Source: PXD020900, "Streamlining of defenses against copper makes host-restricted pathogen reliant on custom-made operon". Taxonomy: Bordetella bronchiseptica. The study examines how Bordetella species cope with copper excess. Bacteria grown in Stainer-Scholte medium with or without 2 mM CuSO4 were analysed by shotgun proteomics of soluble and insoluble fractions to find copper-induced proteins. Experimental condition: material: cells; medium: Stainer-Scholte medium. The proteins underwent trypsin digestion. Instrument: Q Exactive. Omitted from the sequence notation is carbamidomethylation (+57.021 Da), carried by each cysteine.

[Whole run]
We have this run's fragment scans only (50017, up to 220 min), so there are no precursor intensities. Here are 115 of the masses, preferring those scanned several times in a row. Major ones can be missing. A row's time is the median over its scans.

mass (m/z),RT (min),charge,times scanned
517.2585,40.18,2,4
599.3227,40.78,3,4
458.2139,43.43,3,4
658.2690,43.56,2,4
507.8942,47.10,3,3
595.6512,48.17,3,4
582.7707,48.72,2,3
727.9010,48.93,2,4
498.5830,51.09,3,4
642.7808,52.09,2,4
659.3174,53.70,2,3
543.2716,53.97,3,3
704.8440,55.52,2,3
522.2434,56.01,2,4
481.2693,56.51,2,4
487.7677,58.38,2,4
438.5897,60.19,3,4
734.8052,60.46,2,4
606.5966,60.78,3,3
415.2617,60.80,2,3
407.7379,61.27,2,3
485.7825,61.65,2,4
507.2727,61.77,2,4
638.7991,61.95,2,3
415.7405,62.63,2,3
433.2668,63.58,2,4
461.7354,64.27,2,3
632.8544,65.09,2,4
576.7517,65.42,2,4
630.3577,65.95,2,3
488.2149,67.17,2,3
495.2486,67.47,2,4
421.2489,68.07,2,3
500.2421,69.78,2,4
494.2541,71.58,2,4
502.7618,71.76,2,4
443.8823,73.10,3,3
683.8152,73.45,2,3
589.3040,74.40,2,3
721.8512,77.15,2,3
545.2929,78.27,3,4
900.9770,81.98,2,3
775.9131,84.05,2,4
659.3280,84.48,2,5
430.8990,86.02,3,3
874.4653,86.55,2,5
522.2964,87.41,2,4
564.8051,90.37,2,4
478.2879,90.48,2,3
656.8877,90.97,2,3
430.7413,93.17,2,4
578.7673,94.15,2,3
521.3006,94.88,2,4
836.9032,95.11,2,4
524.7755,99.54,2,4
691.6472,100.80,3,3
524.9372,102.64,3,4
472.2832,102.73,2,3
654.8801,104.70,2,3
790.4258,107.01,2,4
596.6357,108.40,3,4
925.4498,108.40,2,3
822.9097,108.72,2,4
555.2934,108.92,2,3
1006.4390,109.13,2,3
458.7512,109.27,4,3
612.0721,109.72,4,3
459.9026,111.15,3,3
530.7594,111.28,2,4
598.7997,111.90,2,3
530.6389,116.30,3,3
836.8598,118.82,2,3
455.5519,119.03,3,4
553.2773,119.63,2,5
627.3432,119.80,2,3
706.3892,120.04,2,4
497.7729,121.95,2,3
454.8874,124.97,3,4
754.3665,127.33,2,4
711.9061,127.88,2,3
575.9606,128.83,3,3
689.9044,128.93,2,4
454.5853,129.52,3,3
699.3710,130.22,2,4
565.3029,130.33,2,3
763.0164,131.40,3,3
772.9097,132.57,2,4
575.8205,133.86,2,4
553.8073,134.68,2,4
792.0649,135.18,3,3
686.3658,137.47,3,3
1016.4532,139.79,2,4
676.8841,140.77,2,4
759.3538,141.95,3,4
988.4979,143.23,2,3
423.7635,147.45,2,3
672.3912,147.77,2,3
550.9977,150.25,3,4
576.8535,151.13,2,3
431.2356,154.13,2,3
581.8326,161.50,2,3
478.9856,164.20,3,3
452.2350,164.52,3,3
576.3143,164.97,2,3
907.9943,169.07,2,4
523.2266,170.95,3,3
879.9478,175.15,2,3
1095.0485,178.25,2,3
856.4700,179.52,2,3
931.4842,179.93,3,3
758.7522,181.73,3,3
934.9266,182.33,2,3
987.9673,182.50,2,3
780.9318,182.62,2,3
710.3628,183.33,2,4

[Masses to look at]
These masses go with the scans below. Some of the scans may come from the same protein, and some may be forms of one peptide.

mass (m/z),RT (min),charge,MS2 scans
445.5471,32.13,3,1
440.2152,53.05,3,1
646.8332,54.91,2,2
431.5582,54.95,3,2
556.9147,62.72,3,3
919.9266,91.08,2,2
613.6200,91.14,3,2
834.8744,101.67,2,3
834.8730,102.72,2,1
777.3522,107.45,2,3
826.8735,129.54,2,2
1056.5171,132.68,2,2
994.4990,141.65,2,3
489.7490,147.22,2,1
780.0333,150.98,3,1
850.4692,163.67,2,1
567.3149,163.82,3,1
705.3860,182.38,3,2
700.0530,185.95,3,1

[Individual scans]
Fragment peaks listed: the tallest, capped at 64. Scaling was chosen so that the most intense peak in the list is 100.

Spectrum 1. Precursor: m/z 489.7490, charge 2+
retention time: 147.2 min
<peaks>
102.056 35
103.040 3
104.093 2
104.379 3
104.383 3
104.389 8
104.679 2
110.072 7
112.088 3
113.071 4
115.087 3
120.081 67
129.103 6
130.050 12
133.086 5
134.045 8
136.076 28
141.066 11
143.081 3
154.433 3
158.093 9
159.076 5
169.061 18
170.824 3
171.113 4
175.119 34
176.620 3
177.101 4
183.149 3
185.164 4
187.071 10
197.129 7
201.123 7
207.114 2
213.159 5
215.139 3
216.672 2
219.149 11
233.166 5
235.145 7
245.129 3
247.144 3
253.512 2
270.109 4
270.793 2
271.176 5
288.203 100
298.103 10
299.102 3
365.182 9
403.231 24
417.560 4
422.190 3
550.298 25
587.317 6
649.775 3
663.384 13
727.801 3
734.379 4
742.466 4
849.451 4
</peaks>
Ranked matches:
1. EGELFDLR (prob. 99%)
Identified fragments: [(175.119, "y1"), (288.203, "y2"), (403.231, "y3"), (550.298, "y4"), (663.384, "y5"), (849.451, "y7"), (187.071, "b2"), (158.093, "y1-NH3"), (271.176, "y2-NH3"), (169.061, "b2-H2O"), (298.103, "b3-H2O"), (102.056, "a1"), (159.076, "a2"), (112.088, "R-NH3 immonium"), (120.081, "F immonium")]

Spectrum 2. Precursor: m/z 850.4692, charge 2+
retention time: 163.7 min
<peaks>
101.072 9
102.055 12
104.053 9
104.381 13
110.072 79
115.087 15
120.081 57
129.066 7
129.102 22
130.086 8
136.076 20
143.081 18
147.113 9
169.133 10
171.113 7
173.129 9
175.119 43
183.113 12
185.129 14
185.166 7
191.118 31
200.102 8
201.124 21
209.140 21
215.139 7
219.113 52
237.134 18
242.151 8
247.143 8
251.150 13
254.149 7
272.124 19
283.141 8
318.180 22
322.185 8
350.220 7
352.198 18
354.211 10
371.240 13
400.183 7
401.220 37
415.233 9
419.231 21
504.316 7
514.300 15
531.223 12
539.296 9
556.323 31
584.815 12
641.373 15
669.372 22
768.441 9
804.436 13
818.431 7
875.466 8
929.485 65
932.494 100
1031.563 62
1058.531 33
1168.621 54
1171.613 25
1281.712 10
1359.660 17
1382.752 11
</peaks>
Ranked matches:
1. AFVTLHVGAGTFQPVR (prob. 99%)
Identified fragments: [(175.119, "y1"), (371.240, "y3"), (804.436, "y7"), (875.466, "y8"), (932.494, "y9"), (1031.563, "y10"), (1168.621, "y11"), (584.815, "y11 2+"), (1281.712, "y12"), (1382.752, "y13"), (219.113, "b2"), (318.180, "b3"), (419.231, "b4"), (669.372, "b6"), (768.441, "b7"), (354.211, "y3-NH3"), (401.220, "b4-H2O"), (514.300, "b5-H2O"), (191.118, "a2"), (641.373, "a6"), (129.066, "GA internal"), (173.129, "VT-CO internal"), (183.113, "VT-H2O internal"), (201.124, "VT internal"), (209.140, "HV-CO internal"), (215.139, "TL internal"), (237.134, "HV internal"), (247.143, "FV internal"), (251.150, "LH internal"), (350.220, "LHV internal"), (352.198, "TLH internal"), (101.072, "Q immonium"), (110.072, "H immonium"), (120.081, "F immonium")]
Probable second peptide in the scan: AAEAGMIEPFEPGQVR [z=2] - b2 143.081, b3 272.124, b5 400.183, b6 531.223, y5 556.323, y8 929.485, y9 1058.531, y10 1171.613

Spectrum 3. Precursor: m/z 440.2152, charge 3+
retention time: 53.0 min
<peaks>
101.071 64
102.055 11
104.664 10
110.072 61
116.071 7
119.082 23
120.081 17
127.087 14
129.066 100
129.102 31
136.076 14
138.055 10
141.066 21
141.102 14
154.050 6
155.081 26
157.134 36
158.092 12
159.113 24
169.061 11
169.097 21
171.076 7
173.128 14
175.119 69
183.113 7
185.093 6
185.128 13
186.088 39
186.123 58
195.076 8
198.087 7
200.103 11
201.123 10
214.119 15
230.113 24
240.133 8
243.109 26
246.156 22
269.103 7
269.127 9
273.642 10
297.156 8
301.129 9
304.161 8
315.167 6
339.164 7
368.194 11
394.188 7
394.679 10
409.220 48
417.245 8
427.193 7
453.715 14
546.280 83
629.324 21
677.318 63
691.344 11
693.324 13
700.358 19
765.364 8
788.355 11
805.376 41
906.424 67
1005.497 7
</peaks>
Ranked matches:
1. AGANVTQMHYAR (prob. 99%)
Identified fragments: [(175.119, "y1"), (246.156, "y2"), (409.220, "y3"), (546.280, "y4"), (273.642, "y4 2+"), (677.318, "y5"), (339.164, "y5 2+"), (805.376, "y6"), (906.424, "y7"), (453.715, "y7 2+"), (1005.497, "y8"), (129.066, "b2"), (200.103, "b3"), (158.092, "y1-NH3"), (788.355, "y6-NH3"), (394.679, "y6-NH3 2+"), (101.071, "a2"), (173.128, "VT-CO internal"), (183.113, "VT-H2O internal"), (186.088, "AN internal"), (186.123, "NV-CO internal"), (201.123, "VT internal"), (214.119, "NV internal"), (230.113, "TQ internal"), (243.109, "GAN internal"), (297.156, "NVT-H2O internal"), (301.129, "HY internal"), (315.167, "NVT internal"), (110.072, "H immonium"), (136.076, "Y immonium")]

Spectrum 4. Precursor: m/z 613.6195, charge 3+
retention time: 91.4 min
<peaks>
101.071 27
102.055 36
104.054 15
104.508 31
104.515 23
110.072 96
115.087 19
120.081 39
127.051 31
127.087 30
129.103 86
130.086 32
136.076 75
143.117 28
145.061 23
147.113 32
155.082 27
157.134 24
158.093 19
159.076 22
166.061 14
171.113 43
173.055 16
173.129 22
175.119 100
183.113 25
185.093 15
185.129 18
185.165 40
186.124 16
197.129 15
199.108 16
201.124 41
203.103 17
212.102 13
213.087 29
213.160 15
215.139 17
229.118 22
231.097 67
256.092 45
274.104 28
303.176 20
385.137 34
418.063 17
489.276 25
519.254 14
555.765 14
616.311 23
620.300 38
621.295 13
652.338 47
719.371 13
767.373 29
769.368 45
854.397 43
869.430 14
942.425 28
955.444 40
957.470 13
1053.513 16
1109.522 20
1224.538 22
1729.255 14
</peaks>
Ranked matches:
1. GDTEVLDGPTSDYGKER (prob. 99%)
Identified fragments: [(175.119, "y1"), (489.276, "y4"), (652.338, "y5"), (767.373, "y6"), (854.397, "y7"), (955.444, "y8"), (1109.522, "y10"), (1224.538, "y11"), (173.055, "b2"), (274.104, "b3"), (158.093, "y1-NH3"), (256.092, "b3-H2O"), (385.137, "b4-H2O"), (145.061, "a2"), (102.055, "E immonium"), (136.076, "Y immonium")]

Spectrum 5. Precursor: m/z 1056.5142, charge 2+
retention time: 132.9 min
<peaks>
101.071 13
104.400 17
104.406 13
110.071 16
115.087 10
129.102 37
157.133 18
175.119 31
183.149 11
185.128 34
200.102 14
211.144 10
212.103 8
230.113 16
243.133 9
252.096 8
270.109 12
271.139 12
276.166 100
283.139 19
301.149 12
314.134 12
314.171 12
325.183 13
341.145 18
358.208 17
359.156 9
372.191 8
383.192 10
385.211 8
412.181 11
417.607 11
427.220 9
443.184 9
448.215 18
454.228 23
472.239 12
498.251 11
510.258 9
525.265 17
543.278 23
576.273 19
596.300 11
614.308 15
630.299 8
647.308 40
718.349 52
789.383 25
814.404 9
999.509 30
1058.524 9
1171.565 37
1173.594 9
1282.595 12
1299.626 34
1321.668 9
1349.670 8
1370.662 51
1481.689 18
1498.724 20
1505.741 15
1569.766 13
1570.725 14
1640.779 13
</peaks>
Ranked matches:
1. ALESAAAQAQDGPLAAAQGDTR (prob. 99%)
Identified fragments: [(175.119, "y1"), (276.166, "y2"), (448.215, "y4"), (576.273, "y5"), (647.308, "y6"), (718.349, "y7"), (789.383, "y8"), (999.509, "y10"), (1171.565, "y12"), (1299.626, "y13"), (1370.662, "y14"), (1498.724, "y15"), (1569.766, "y16"), (1640.779, "y17"), (185.128, "b2"), (314.171, "b3"), (472.239, "b5"), (543.278, "b6"), (614.308, "b7"), (1282.595, "y13-NH3"), (1481.689, "y15-NH3"), (383.192, "b4-H2O"), (454.228, "b5-H2O"), (525.265, "b6-H2O"), (596.300, "b7-H2O"), (157.133, "a2"), (183.149, "PL-CO internal"), (200.102, "AQ internal"), (211.144, "PL internal"), (212.103, "SAA-H2O internal"), (230.113, "SAA internal"), (243.133, "LE internal"), (270.109, "DGP internal"), (271.139, "AAQ internal"), (301.149, "SAAA internal"), (359.156, "ESAA internal"), (443.184, "QAQD internal"), (101.071, "Q immonium")]

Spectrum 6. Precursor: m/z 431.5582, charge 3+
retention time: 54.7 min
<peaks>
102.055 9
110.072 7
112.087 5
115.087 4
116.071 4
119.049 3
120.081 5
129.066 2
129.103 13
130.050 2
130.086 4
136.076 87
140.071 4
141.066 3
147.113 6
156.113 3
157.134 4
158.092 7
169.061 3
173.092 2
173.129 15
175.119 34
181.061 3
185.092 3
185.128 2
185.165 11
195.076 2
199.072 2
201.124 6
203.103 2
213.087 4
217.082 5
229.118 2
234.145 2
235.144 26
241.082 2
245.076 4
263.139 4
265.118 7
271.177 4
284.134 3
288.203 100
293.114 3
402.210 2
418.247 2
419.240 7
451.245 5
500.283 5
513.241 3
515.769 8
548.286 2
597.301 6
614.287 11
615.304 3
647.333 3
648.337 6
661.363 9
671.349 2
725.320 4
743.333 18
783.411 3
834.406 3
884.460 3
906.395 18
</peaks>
Ranked matches:
1. VYETGSRPDIR (prob. 99%)
Identified fragments: [(175.119, "y1"), (288.203, "y2"), (500.283, "y4"), (451.245, "y8 2+"), (515.769, "y9 2+"), (597.301, "y10 2+"), (263.139, "b2"), (158.092, "y1-NH3"), (271.177, "y2-NH3"), (783.411, "y7-NH3"), (884.460, "y8-NH3"), (235.144, "a2"), (185.092, "PD-CO internal"), (201.124, "DI-CO internal"), (213.087, "PD internal"), (229.118, "DI internal"), (265.118, "YE-CO internal"), (293.114, "YE internal"), (402.210, "TGSR internal"), (102.055, "E immonium"), (112.087, "R-NH3 immonium"), (136.076, "Y immonium")]

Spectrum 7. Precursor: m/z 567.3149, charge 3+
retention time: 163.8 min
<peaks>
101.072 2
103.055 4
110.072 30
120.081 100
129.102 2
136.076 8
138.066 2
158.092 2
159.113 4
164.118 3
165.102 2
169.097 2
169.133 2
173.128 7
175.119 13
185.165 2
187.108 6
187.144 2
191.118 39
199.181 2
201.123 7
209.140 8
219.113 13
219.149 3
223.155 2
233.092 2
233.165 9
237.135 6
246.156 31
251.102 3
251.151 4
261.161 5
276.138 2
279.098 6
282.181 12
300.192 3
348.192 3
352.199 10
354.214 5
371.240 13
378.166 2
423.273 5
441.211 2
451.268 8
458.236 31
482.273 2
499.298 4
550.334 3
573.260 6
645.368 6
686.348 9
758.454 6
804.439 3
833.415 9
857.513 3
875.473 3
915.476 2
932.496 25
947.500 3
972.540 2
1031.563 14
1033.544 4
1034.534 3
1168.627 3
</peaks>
Same neutral mass as scan 2, at another charge and at about the same time. Shared peaks include that scan's b2, y1, y3, y7, y8, y9, y10 and y11.
Ranked matches:
1. AFVTLHVGAGTFQPVR (prob. 99%)
Identified fragments: [(175.119, "y1"), (371.240, "y3"), (499.298, "y4"), (804.439, "y7"), (875.473, "y8"), (932.496, "y9"), (1031.563, "y10"), (1168.627, "y11"), (219.113, "b2"), (158.092, "y1-NH3"), (354.214, "y3-NH3"), (482.273, "y4-NH3"), (915.476, "y9-NH3"), (458.236, "y9-NH3 2+"), (191.118, "a2"), (173.128, "VT-CO internal"), (201.123, "VT internal"), (209.140, "HV-CO internal"), (223.155, "LH-CO internal"), (237.135, "HV internal"), (251.151, "LH internal"), (348.192, "FVT internal"), (352.199, "TLH internal"), (451.268, "VTLH internal"), (101.072, "Q immonium"), (110.072, "H immonium"), (120.081, "F immonium")]
Probable second peptide in the scan: VSLFIDPDAR [z=2] - b2 187.108, y2 246.156, b3 300.192, y5 573.260, y6 686.348, y7 833.415

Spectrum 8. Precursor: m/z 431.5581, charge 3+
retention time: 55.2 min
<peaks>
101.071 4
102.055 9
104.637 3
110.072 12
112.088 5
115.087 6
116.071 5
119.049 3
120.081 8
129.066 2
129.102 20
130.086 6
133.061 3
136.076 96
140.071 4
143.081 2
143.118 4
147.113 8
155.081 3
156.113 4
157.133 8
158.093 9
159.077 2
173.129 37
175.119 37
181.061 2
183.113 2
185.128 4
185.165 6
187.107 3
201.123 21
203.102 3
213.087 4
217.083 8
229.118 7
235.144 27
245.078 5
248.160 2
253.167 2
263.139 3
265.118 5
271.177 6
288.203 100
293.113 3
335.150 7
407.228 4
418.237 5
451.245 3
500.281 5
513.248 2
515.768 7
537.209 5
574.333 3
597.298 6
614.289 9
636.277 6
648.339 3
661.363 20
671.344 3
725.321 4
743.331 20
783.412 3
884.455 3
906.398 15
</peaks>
The same precursor as scan 6. The peaks in common include scan 6's b2, y1, y2, y4, y8 2+, y9 2+ and y10 2+.
Ranked matches:
1. VYETGSRPDIR (prob. 99%)
Identified fragments: [(175.119, "y1"), (288.203, "y2"), (500.281, "y4"), (451.245, "y8 2+"), (515.768, "y9 2+"), (597.298, "y10 2+"), (263.139, "b2"), (158.093, "y1-NH3"), (271.177, "y2-NH3"), (783.412, "y7-NH3"), (884.455, "y8-NH3"), (235.144, "a2"), (159.077, "TG internal"), (201.123, "DI-CO internal"), (213.087, "PD internal"), (229.118, "DI internal"), (265.118, "YE-CO internal"), (293.113, "YE internal"), (102.055, "E immonium"), (112.088, "R-NH3 immonium"), (136.076, "Y immonium")]

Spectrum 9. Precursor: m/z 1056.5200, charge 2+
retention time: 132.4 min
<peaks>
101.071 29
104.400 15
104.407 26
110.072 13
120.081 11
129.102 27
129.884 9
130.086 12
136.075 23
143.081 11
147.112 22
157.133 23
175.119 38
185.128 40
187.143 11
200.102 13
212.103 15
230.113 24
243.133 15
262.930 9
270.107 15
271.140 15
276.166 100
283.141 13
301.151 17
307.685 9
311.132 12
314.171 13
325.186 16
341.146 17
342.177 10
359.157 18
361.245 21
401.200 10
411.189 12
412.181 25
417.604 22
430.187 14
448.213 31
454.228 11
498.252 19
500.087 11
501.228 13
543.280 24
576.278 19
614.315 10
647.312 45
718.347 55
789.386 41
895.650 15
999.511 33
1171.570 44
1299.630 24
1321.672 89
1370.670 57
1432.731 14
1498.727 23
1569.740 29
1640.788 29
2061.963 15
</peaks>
Same precursor as scan 5. The peaks in common include scan 5's y8, y10, y12, y13, y14, y15, y16 and y17.
Ranked matches:
1. ALESAAAQAQDGPLAAAQGDTR (prob. 99%)
Identified fragments: [(175.119, "y1"), (276.166, "y2"), (448.213, "y4"), (576.278, "y5"), (647.312, "y6"), (718.347, "y7"), (789.386, "y8"), (999.511, "y10"), (1171.570, "y12"), (1299.630, "y13"), (1370.670, "y14"), (1498.727, "y15"), (1569.740, "y16"), (1640.788, "y17"), (185.128, "b2"), (314.171, "b3"), (401.200, "b4"), (543.280, "b6"), (614.315, "b7"), (454.228, "b5-H2O"), (157.133, "a2"), (143.081, "AA internal"), (200.102, "AQ internal"), (212.103, "SAA-H2O internal"), (230.113, "SAA internal"), (243.133, "LE internal"), (270.107, "DGP internal"), (271.140, "AAQ internal"), (301.151, "SAAA internal"), (342.177, "AAAQ internal"), (359.157, "ESAA internal"), (101.071, "Q immonium")]

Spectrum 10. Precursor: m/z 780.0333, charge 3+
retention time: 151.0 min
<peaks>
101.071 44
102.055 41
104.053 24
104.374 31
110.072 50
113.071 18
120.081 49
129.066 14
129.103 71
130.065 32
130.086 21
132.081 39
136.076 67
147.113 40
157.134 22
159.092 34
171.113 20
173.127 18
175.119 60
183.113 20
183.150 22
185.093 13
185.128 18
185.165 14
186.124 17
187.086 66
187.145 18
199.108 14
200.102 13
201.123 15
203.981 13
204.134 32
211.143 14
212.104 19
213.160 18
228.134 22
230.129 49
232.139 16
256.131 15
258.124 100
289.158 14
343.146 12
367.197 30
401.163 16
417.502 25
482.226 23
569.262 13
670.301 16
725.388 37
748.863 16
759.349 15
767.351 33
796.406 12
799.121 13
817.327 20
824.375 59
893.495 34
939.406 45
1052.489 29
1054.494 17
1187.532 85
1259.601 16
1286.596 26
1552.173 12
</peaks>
Ranked matches:
1. AWIEERGDTEVLDGPTSDYGK (prob. 99%)
Identified fragments: [(147.113, "y1"), (204.134, "y2"), (367.197, "y3"), (482.226, "y4"), (569.262, "y5"), (670.301, "y6"), (767.351, "y7"), (824.375, "y8"), (939.406, "y9"), (1052.489, "y10"), (258.124, "b2"), (1187.532, "b10"), (1286.596, "b11"), (129.103, "y1-H2O"), (130.086, "y1-NH3"), (186.124, "y2-H2O"), (748.863, "b13-H2O 2+"), (230.129, "a2"), (256.131, "GPT internal"), (102.055, "E immonium"), (136.076, "Y immonium"), (159.092, "W immonium")]

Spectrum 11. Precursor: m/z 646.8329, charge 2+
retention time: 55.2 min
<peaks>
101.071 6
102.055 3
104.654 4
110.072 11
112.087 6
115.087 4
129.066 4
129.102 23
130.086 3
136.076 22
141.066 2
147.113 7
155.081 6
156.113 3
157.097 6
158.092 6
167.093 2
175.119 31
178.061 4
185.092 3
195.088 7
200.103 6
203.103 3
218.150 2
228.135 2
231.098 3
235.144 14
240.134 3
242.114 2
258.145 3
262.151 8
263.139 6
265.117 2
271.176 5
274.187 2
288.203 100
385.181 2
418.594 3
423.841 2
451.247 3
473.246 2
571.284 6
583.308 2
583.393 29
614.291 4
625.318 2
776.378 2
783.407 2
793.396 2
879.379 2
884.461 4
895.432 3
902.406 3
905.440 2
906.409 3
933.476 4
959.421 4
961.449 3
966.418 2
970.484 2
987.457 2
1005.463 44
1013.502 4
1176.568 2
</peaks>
Same neutral mass as scan 8, in a different charge state and at about the same time. Recurring here: that scan's b2, y1, y2 and y8 2+.
Ranked matches:
1. VYETGSRPDIR (prob. 99%)
Identified fragments: [(175.119, "y1"), (288.203, "y2"), (451.247, "y8 2+"), (263.139, "b2"), (1005.463, "b9"), (158.092, "y1-NH3"), (271.176, "y2-NH3"), (783.407, "y7-NH3"), (884.461, "y8-NH3"), (1013.502, "y9-NH3"), (1176.568, "y10-NH3"), (987.457, "b9-H2O"), (235.144, "a2"), (203.103, "ET-CO internal"), (231.098, "ET internal"), (102.055, "E immonium"), (112.087, "R-NH3 immonium"), (136.076, "Y immonium")]

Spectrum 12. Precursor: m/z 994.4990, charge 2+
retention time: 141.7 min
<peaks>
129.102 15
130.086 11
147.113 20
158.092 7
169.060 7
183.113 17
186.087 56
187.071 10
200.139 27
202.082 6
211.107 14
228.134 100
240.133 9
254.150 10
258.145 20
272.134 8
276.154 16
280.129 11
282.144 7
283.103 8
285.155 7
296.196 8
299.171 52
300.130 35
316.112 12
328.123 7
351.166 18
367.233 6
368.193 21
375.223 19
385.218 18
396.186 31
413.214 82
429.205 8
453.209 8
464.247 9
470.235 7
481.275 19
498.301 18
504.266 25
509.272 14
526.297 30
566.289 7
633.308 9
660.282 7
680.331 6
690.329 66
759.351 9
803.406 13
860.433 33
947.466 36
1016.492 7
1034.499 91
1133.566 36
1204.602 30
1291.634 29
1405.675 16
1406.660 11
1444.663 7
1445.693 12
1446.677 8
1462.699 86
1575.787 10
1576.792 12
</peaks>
Ranked matches:
1. INANIGNSAVSSGIGEEVEK (prob. 99%)
Identified fragments: [(147.113, "y1"), (276.154, "y2"), (375.223, "y3"), (504.266, "y4"), (633.308, "y5"), (690.329, "y6"), (803.406, "y7"), (860.433, "y8"), (947.466, "y9"), (1034.499, "y10"), (1133.566, "y11"), (1204.602, "y12"), (1291.634, "y13"), (1405.675, "y14"), (1462.699, "y15"), (1575.787, "y16"), (228.134, "b2"), (299.171, "b3"), (413.214, "b4"), (526.297, "b5"), (129.102, "y1-H2O"), (130.086, "y1-NH3"), (258.145, "y2-H2O"), (1016.492, "y10-H2O"), (211.107, "b2-NH3"), (282.144, "b3-NH3"), (396.186, "b4-NH3"), (509.272, "b5-NH3"), (566.289, "b6-NH3"), (680.331, "b7-NH3"), (200.139, "a2"), (385.218, "a4"), (498.301, "a5"), (158.092, "NA-CO internal"), (169.060, "GE-H2O internal"), (186.087, "NA internal"), (187.071, "GE internal"), (202.082, "NS internal"), (285.155, "NIG internal"), (300.130, "NAN internal"), (316.112, "GEE internal"), (1576.792, "y16 iso1")]

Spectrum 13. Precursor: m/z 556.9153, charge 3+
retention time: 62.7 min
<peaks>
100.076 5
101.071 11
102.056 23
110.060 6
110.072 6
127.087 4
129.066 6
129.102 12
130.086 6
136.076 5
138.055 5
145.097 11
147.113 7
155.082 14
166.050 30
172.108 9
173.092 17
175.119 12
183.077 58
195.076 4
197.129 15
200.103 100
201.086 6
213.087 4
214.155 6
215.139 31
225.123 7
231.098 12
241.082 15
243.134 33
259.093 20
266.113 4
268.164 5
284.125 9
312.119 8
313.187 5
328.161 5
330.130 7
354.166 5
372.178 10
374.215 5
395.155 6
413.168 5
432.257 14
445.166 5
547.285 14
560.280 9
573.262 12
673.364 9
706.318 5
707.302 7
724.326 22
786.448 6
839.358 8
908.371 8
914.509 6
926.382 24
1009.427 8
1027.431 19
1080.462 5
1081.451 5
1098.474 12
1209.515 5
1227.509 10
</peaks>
Ranked matches:
1. EIEQADTPTM[Oxidation]FGGEK (prob. 90%)
Identified fragments: [(147.113, "y1"), (1098.474, "y10"), (243.134, "b2"), (372.178, "b3"), (129.102, "y1-H2O"), (130.086, "y1-NH3"), (1080.462, "y10-H2O"), (1081.451, "y10-NH3"), (225.123, "b2-H2O"), (354.166, "b3-H2O"), (102.056, "a1"), (215.139, "a2"), (101.071, "Q immonium")]

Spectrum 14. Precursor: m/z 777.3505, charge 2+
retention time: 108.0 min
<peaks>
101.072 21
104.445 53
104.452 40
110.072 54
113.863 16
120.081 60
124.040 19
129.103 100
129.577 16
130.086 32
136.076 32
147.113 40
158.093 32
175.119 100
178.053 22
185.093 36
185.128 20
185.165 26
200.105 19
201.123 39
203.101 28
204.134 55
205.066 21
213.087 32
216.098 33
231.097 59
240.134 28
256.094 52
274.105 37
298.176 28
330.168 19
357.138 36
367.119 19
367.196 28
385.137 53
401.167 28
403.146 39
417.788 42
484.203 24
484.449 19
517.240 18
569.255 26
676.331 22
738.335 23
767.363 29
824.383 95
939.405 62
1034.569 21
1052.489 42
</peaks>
Against scan 4, the neutral mass is about 285.15 Da lighter. Shared peaks include scan 4's b3. Moved by the same mass: that scan's y5 to 367.196 (y3 here), y7 to 569.255 (y5 here), y10 to 824.383 (y8 here), y11 to 939.405 (y9 here).
Ranked matches:
1. GDTEVLDGPTSDYGK (prob. 99%)
Identified fragments: [(147.113, "y1"), (204.134, "y2"), (367.196, "y3"), (569.255, "y5"), (767.363, "y7"), (824.383, "y8"), (939.405, "y9"), (1052.489, "y10"), (274.105, "b3"), (403.146, "b4"), (129.103, "y1-H2O"), (130.086, "y1-NH3"), (256.094, "b3-H2O"), (385.137, "b4-H2O"), (484.203, "b5-H2O"), (330.168, "TEV internal"), (401.167, "PTSD internal"), (136.076, "Y immonium")]

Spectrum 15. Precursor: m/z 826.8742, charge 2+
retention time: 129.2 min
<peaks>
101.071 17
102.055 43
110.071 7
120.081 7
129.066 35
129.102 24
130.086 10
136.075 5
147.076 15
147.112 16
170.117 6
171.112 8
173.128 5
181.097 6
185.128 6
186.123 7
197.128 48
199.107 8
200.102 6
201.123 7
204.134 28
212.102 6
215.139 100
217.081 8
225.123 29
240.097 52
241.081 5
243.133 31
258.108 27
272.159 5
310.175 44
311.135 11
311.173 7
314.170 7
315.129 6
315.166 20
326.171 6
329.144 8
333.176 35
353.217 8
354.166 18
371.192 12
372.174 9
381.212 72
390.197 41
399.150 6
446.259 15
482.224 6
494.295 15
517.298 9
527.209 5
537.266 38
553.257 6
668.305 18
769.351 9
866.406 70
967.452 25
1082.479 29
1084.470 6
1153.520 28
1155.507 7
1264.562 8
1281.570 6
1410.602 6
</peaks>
Relative to scan 13, the neutral mass is about 15.99 Da lighter. Shared peaks include scan 13's b2, b3 and y1. Moved by the same mass: that scan's y10 to 1082.479.
Ranked matches:
1. EIEQADTPTMFGGEK (prob. 95%)
Identified fragments: [(147.112, "y1"), (333.176, "y3"), (390.197, "y4"), (537.266, "y5"), (668.305, "y6"), (769.351, "y7"), (866.406, "y8"), (967.452, "y9"), (1082.479, "y10"), (1153.520, "y11"), (1281.570, "y12"), (243.133, "b2"), (372.174, "b3"), (129.102, "y1-H2O"), (130.086, "y1-NH3"), (315.166, "y3-H2O"), (225.123, "b2-H2O"), (354.166, "b3-H2O"), (482.224, "b4-H2O"), (553.257, "b5-H2O"), (102.055, "a1"), (215.139, "a2"), (171.112, "TP-CO internal"), (181.097, "TP-H2O internal"), (199.107, "TP internal"), (200.102, "QA internal"), (217.081, "DT internal"), (240.097, "EQ-H2O internal"), (258.108, "EQ internal"), (311.135, "EQA-H2O internal"), (315.129, "QAD internal"), (329.144, "EQA internal"), (371.192, "IEQ internal"), (101.071, "Q immonium"), (120.081, "F immonium")]

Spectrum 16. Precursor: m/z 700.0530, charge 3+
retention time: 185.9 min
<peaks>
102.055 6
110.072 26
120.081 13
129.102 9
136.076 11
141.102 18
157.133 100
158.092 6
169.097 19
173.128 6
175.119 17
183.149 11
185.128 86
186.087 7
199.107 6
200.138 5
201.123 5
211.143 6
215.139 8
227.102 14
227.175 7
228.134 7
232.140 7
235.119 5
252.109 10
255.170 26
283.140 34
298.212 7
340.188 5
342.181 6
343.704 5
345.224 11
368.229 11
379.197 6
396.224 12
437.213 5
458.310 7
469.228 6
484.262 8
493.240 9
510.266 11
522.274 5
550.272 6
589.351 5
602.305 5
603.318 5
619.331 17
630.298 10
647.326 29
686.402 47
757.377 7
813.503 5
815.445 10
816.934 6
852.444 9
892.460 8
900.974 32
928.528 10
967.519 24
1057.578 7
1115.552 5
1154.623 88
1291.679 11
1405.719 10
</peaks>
Ranked matches:
1. AIIPANINHPEIEPMIIGR (prob. 99%)
Identified fragments: [(175.119, "y1"), (232.140, "y2"), (345.224, "y3"), (458.310, "y4"), (589.351, "y5"), (686.402, "y6"), (343.704, "y6 2+"), (815.445, "y7"), (928.528, "y8"), (1057.578, "y9"), (1154.623, "y10"), (1291.679, "y11"), (1405.719, "y12"), (816.934, "y14 2+"), (852.444, "y15 2+"), (900.974, "y16 2+"), (185.128, "b2"), (298.212, "b3"), (158.092, "y1-NH3"), (892.460, "y16-NH3 2+"), (157.133, "a2"), (141.102, "PA-CO internal"), (169.097, "PA internal"), (183.149, "IP-CO internal"), (186.087, "AN internal"), (199.107, "PE-CO internal"), (200.138, "NI-CO internal"), (211.143, "IP internal"), (227.102, "PE internal"), (227.175, "II internal"), (228.134, "NI internal"), (235.119, "HP internal"), (252.109, "NH internal"), (283.140, "PAN internal"), (340.188, "PEI internal"), (396.224, "IPAN internal"), (469.228, "PEIE internal"), (510.266, "PANIN internal"), (647.326, "PANINH internal"), (102.055, "E immonium"), (110.072, "H immonium")]

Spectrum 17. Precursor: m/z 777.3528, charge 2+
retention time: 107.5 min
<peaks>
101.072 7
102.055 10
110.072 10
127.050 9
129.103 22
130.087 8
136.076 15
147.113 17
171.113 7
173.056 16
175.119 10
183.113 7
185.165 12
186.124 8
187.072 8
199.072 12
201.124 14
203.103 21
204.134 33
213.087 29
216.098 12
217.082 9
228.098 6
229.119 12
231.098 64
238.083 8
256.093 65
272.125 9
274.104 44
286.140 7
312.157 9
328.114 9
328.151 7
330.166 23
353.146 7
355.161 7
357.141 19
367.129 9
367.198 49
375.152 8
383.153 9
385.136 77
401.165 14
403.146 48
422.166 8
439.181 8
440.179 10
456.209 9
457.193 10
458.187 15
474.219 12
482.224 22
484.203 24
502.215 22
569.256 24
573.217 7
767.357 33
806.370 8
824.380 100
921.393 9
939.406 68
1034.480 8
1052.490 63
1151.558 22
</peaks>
The same precursor as scan 14. The peaks in common include scan 14's y1, y2, y3, y5, y7, y8, y9 and y10.
Ranked matches:
1. GDTEVLDGPTSDYGK (prob. 99%)
Identified fragments: [(147.113, "y1"), (204.134, "y2"), (367.198, "y3"), (482.224, "y4"), (569.256, "y5"), (767.357, "y7"), (824.380, "y8"), (939.406, "y9"), (1052.490, "y10"), (1151.558, "y11"), (173.056, "b2"), (274.104, "b3"), (403.146, "b4"), (502.215, "b5"), (129.103, "y1-H2O"), (130.087, "y1-NH3"), (186.124, "y2-H2O"), (806.370, "y8-H2O"), (921.393, "y9-H2O"), (1034.480, "y10-H2O"), (256.093, "b3-H2O"), (385.136, "b4-H2O"), (484.203, "b5-H2O"), (375.152, "a4"), (474.219, "a5"), (199.072, "DT-H2O internal"), (201.124, "EV-CO internal"), (203.103, "TE-CO internal"), (213.087, "TE-H2O internal"), (217.082, "DT internal"), (229.119, "EV internal"), (231.098, "TE internal"), (286.140, "LDG internal"), (312.157, "TEV-H2O internal"), (330.166, "TEV internal"), (401.165, "PTSD internal"), (102.055, "E immonium"), (136.076, "Y immonium")]

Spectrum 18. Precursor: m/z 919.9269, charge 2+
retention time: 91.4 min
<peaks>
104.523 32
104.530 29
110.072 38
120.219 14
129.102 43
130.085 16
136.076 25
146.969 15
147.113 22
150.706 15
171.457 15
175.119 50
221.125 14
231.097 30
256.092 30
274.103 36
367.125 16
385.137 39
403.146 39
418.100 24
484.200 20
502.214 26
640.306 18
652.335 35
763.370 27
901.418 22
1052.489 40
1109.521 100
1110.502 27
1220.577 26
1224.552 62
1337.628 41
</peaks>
The same neutral mass as scan 4, in a different charge state and at about the same time. The peaks in common include scan 4's b3, y1, y5, y10 and y11.
Ranked matches:
1. GDTEVLDGPTSDYGKER (prob. 99%)
Identified fragments: [(175.119, "y1"), (652.335, "y5"), (1052.489, "y9"), (1109.521, "y10"), (1224.552, "y11"), (1337.628, "y12"), (274.103, "b3"), (403.146, "b4"), (502.214, "b5"), (256.092, "b3-H2O"), (385.137, "b4-H2O"), (484.200, "b5-H2O"), (231.097, "TE internal"), (136.076, "Y immonium")]

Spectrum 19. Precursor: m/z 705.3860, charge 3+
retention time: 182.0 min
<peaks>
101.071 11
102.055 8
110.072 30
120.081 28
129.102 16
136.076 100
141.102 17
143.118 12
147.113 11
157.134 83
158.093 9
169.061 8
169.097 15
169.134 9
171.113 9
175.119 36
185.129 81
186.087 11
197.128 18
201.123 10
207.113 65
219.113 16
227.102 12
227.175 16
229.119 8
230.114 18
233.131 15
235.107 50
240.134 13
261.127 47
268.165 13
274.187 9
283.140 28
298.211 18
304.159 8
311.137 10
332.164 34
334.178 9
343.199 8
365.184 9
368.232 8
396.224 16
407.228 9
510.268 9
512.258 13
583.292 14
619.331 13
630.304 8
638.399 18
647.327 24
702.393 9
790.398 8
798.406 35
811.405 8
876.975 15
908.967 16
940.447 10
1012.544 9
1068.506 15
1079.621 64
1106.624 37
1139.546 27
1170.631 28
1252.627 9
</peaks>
Relative to scan 16, the neutral mass is about 16.00 Da heavier. The peaks in common include that scan's b2, b3 and y1. Moved by the same mass, divided by the ion's charge: that scan's y6 to 702.393, y16 2+ to 908.967.
Ranked matches:
1. AIIPANINHPEIEPM[Oxidation]IIGR (prob. 90%)
Identified fragments: [(175.119, "y1"), (702.393, "y6"), (908.967, "y16 2+"), (185.129, "b2"), (298.211, "b3"), (1170.631, "b11"), (158.093, "y1-NH3"), (638.399, "y6-CH4SO"), (1106.624, "y10-CH4SO"), (876.975, "y16-CH4SO 2+"), (157.134, "a2"), (283.140, "PAN internal"), (396.224, "IPAN internal"), (510.268, "PANIN internal"), (647.327, "PANINH internal"), (102.055, "E immonium"), (110.072, "H immonium")]
Probable second peptide in the scan: AYVEGITQLAQEDIAHAER [z=3] - b2 235.107, y2 304.159, y4 512.258, y5 583.292, y7 811.405, y8 940.447, y9 1068.506, y10 1139.546, y11 1252.627

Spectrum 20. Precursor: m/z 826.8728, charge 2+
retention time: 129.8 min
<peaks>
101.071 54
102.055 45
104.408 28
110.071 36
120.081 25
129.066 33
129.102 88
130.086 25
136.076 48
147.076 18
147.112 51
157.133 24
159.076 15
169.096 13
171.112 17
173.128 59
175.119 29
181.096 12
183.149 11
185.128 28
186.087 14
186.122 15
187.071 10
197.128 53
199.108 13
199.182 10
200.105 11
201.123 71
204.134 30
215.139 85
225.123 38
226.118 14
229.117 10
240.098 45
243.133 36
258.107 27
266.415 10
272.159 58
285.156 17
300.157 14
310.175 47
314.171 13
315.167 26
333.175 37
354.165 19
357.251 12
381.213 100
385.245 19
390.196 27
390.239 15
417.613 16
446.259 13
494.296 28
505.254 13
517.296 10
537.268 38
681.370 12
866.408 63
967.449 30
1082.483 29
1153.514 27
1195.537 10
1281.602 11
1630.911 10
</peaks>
The same precursor as scan 15. Recurring here: scan 15's y1, y3, y4, y5, y8, y9, y10 and y11.
Ranked matches:
1. EIEQADTPTMFGGEK (prob. 99%)
Identified fragments: [(147.112, "y1"), (333.175, "y3"), (390.196, "y4"), (537.268, "y5"), (866.408, "y8"), (967.449, "y9"), (1082.483, "y10"), (1153.514, "y11"), (243.133, "b2"), (129.102, "y1-H2O"), (130.086, "y1-NH3"), (315.167, "y3-H2O"), (225.123, "b2-H2O"), (354.165, "b3-H2O"), (102.055, "a1"), (215.139, "a2"), (300.157, "TPT internal"), (101.071, "Q immonium"), (120.081, "F immonium")]

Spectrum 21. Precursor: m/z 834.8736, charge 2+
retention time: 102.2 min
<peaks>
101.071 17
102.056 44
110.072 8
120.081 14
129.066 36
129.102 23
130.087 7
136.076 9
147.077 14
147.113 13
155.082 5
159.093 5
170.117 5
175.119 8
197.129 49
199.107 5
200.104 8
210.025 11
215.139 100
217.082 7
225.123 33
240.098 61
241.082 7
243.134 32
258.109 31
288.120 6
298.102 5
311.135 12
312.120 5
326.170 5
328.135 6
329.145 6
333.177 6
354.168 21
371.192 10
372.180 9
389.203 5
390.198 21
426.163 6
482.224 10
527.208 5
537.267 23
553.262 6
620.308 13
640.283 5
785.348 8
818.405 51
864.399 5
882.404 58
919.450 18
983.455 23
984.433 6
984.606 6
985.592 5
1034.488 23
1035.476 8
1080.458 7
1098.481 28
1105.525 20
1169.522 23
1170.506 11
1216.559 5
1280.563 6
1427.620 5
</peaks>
Same neutral mass as scan 13, in a different charge state, but 39 min later. Shared peaks include that scan's b2, b3, y1 and y10.
Ranked matches:
1. EIEQADTPTM[Oxidation]FGGEK (prob. 99%)
Identified fragments: [(147.113, "y1"), (333.177, "y3"), (390.198, "y4"), (537.267, "y5"), (785.348, "y7"), (882.404, "y8"), (983.455, "y9"), (1098.481, "y10"), (1169.522, "y11"), (243.134, "b2"), (372.180, "b3"), (129.102, "y1-H2O"), (130.087, "y1-NH3"), (620.308, "y6-CH4SO"), (818.405, "y8-CH4SO"), (864.399, "y8-H2O"), (919.450, "y9-CH4SO"), (1034.488, "y10-CH4SO"), (1080.458, "y10-H2O"), (1105.525, "y11-CH4SO"), (1280.563, "y12-NH3"), (640.283, "y12-H2O 2+"), (225.123, "b2-H2O"), (354.168, "b3-H2O"), (482.224, "b4-H2O"), (553.262, "b5-H2O"), (102.056, "a1"), (215.139, "a2"), (199.107, "TP internal"), (200.104, "QA internal"), (217.082, "DT internal"), (240.098, "EQ-H2O internal"), (258.109, "EQ internal"), (288.120, "ADT internal"), (311.135, "EQA-H2O internal"), (329.145, "EQA internal"), (371.192, "IEQ internal"), (101.071, "Q immonium"), (120.081, "F immonium")]

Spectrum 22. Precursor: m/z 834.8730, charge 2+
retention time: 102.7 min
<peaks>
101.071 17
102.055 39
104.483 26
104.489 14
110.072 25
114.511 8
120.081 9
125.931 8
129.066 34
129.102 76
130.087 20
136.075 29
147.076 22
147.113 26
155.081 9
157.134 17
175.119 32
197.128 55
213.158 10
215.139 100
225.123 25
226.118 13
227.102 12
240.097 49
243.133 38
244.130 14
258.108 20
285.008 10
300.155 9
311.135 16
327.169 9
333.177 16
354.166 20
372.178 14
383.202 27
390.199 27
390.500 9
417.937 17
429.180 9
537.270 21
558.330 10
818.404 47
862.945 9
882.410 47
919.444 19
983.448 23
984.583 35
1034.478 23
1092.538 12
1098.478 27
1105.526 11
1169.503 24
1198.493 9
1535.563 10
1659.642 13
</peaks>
Same precursor as scan 21. Shared peaks include scan 21's y1, y3, y4, y5, y8, y9, y10 and y11.
Ranked matches:
1. EIEQADTPTM[Oxidation]FGGEK (prob. 99%)
Identified fragments: [(147.113, "y1"), (333.177, "y3"), (390.199, "y4"), (537.270, "y5"), (882.410, "y8"), (983.448, "y9"), (1098.478, "y10"), (1169.503, "y11"), (243.133, "b2"), (372.178, "b3"), (129.102, "y1-H2O"), (130.087, "y1-NH3"), (818.404, "y8-CH4SO"), (1034.478, "y10-CH4SO"), (225.123, "b2-H2O"), (354.166, "b3-H2O"), (102.055, "a1"), (215.139, "a2"), (300.155, "TPT internal"), (101.071, "Q immonium"), (120.081, "F immonium")]

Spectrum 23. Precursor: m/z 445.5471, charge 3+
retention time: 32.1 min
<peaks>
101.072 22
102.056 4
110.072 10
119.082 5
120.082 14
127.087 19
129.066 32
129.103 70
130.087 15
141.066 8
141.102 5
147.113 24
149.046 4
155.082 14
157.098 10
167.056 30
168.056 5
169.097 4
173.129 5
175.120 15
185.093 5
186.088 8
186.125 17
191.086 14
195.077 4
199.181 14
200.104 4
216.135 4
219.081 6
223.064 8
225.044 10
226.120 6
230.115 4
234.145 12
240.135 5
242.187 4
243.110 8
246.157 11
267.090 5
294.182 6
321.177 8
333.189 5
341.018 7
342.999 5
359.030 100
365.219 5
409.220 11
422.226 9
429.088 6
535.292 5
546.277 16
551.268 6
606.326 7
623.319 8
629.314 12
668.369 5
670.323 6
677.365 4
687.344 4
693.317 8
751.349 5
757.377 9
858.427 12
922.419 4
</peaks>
Compared with scan 3, this peptide measures about 16.00 Da heavier. The peaks in common include scan 3's b2, b3, y1, y2, y3 and y4. Moved by the same mass: that scan's y5 to 693.317, y7 to 922.419.
Ranked matches:
1. AGANVTQM[Oxidation]HYAR (prob. 99%)
Identified fragments: [(175.120, "y1"), (246.157, "y2"), (409.220, "y3"), (546.277, "y4"), (693.317, "y5"), (922.419, "y7"), (129.066, "b2"), (200.104, "b3"), (629.314, "y5-CH4SO"), (757.377, "y6-CH4SO"), (858.427, "y7-CH4SO"), (101.072, "a2"), (110.072, "H immonium")]

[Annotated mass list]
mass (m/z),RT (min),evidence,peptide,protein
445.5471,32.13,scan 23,AGANVTQM[Oxidation]HYAR,thiC
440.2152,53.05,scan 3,AGANVTQMHYAR,thiC
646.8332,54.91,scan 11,VYETGSRPDIR,thiC
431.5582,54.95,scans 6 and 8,VYETGSRPDIR,thiC
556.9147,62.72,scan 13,EIEQADTPTM[Oxidation]FGGEK,thiC
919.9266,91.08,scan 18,GDTEVLDGPTSDYGKER,thiC
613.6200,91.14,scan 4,GDTEVLDGPTSDYGKER,thiC
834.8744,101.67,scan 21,EIEQADTPTM[Oxidation]FGGEK,thiC
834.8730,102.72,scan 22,EIEQADTPTM[Oxidation]FGGEK,thiC
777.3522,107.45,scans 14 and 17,GDTEVLDGPTSDYGK,thiC
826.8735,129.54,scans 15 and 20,EIEQADTPTMFGGEK,thiC
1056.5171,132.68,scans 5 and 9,ALESAAAQAQDGPLAAAQGDTR,queA
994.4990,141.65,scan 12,INANIGNSAVSSGIGEEVEK,thiC
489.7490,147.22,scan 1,EGELFDLR,queA
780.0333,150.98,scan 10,AWIEERGDTEVLDGPTSDYGK,thiC
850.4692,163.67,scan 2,AFVTLHVGAGTFQPVR,queA
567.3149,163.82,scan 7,AFVTLHVGAGTFQPVR,queA
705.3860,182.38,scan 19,AIIPANINHPEIEPM[Oxidation]IIGR,thiC
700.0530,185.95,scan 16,AIIPANINHPEIEPMIIGR,thiC

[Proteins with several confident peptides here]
- Scans 1, 2, 5, 7 and 9: 3 peptides of S-adenosylmethionine:tRNA ribosyltransferase-isomerase (queA, Q7WMM7). These scans cover residues 124-131, 200-215 and 259-280 of its 347 residues.
- Scans 3, 4, 6, 8, 10, 11, 12, 13, 14, 15, 16, 17, 18, 19, 20, 21, 22 and 23: 8 peptides of Phosphomethylpyrimidine synthase (thiC, Q7WQM6). These scans cover residues 28-38, 43-57, 89-111, 133-144, 215-233 and 239-258 of its 637 residues.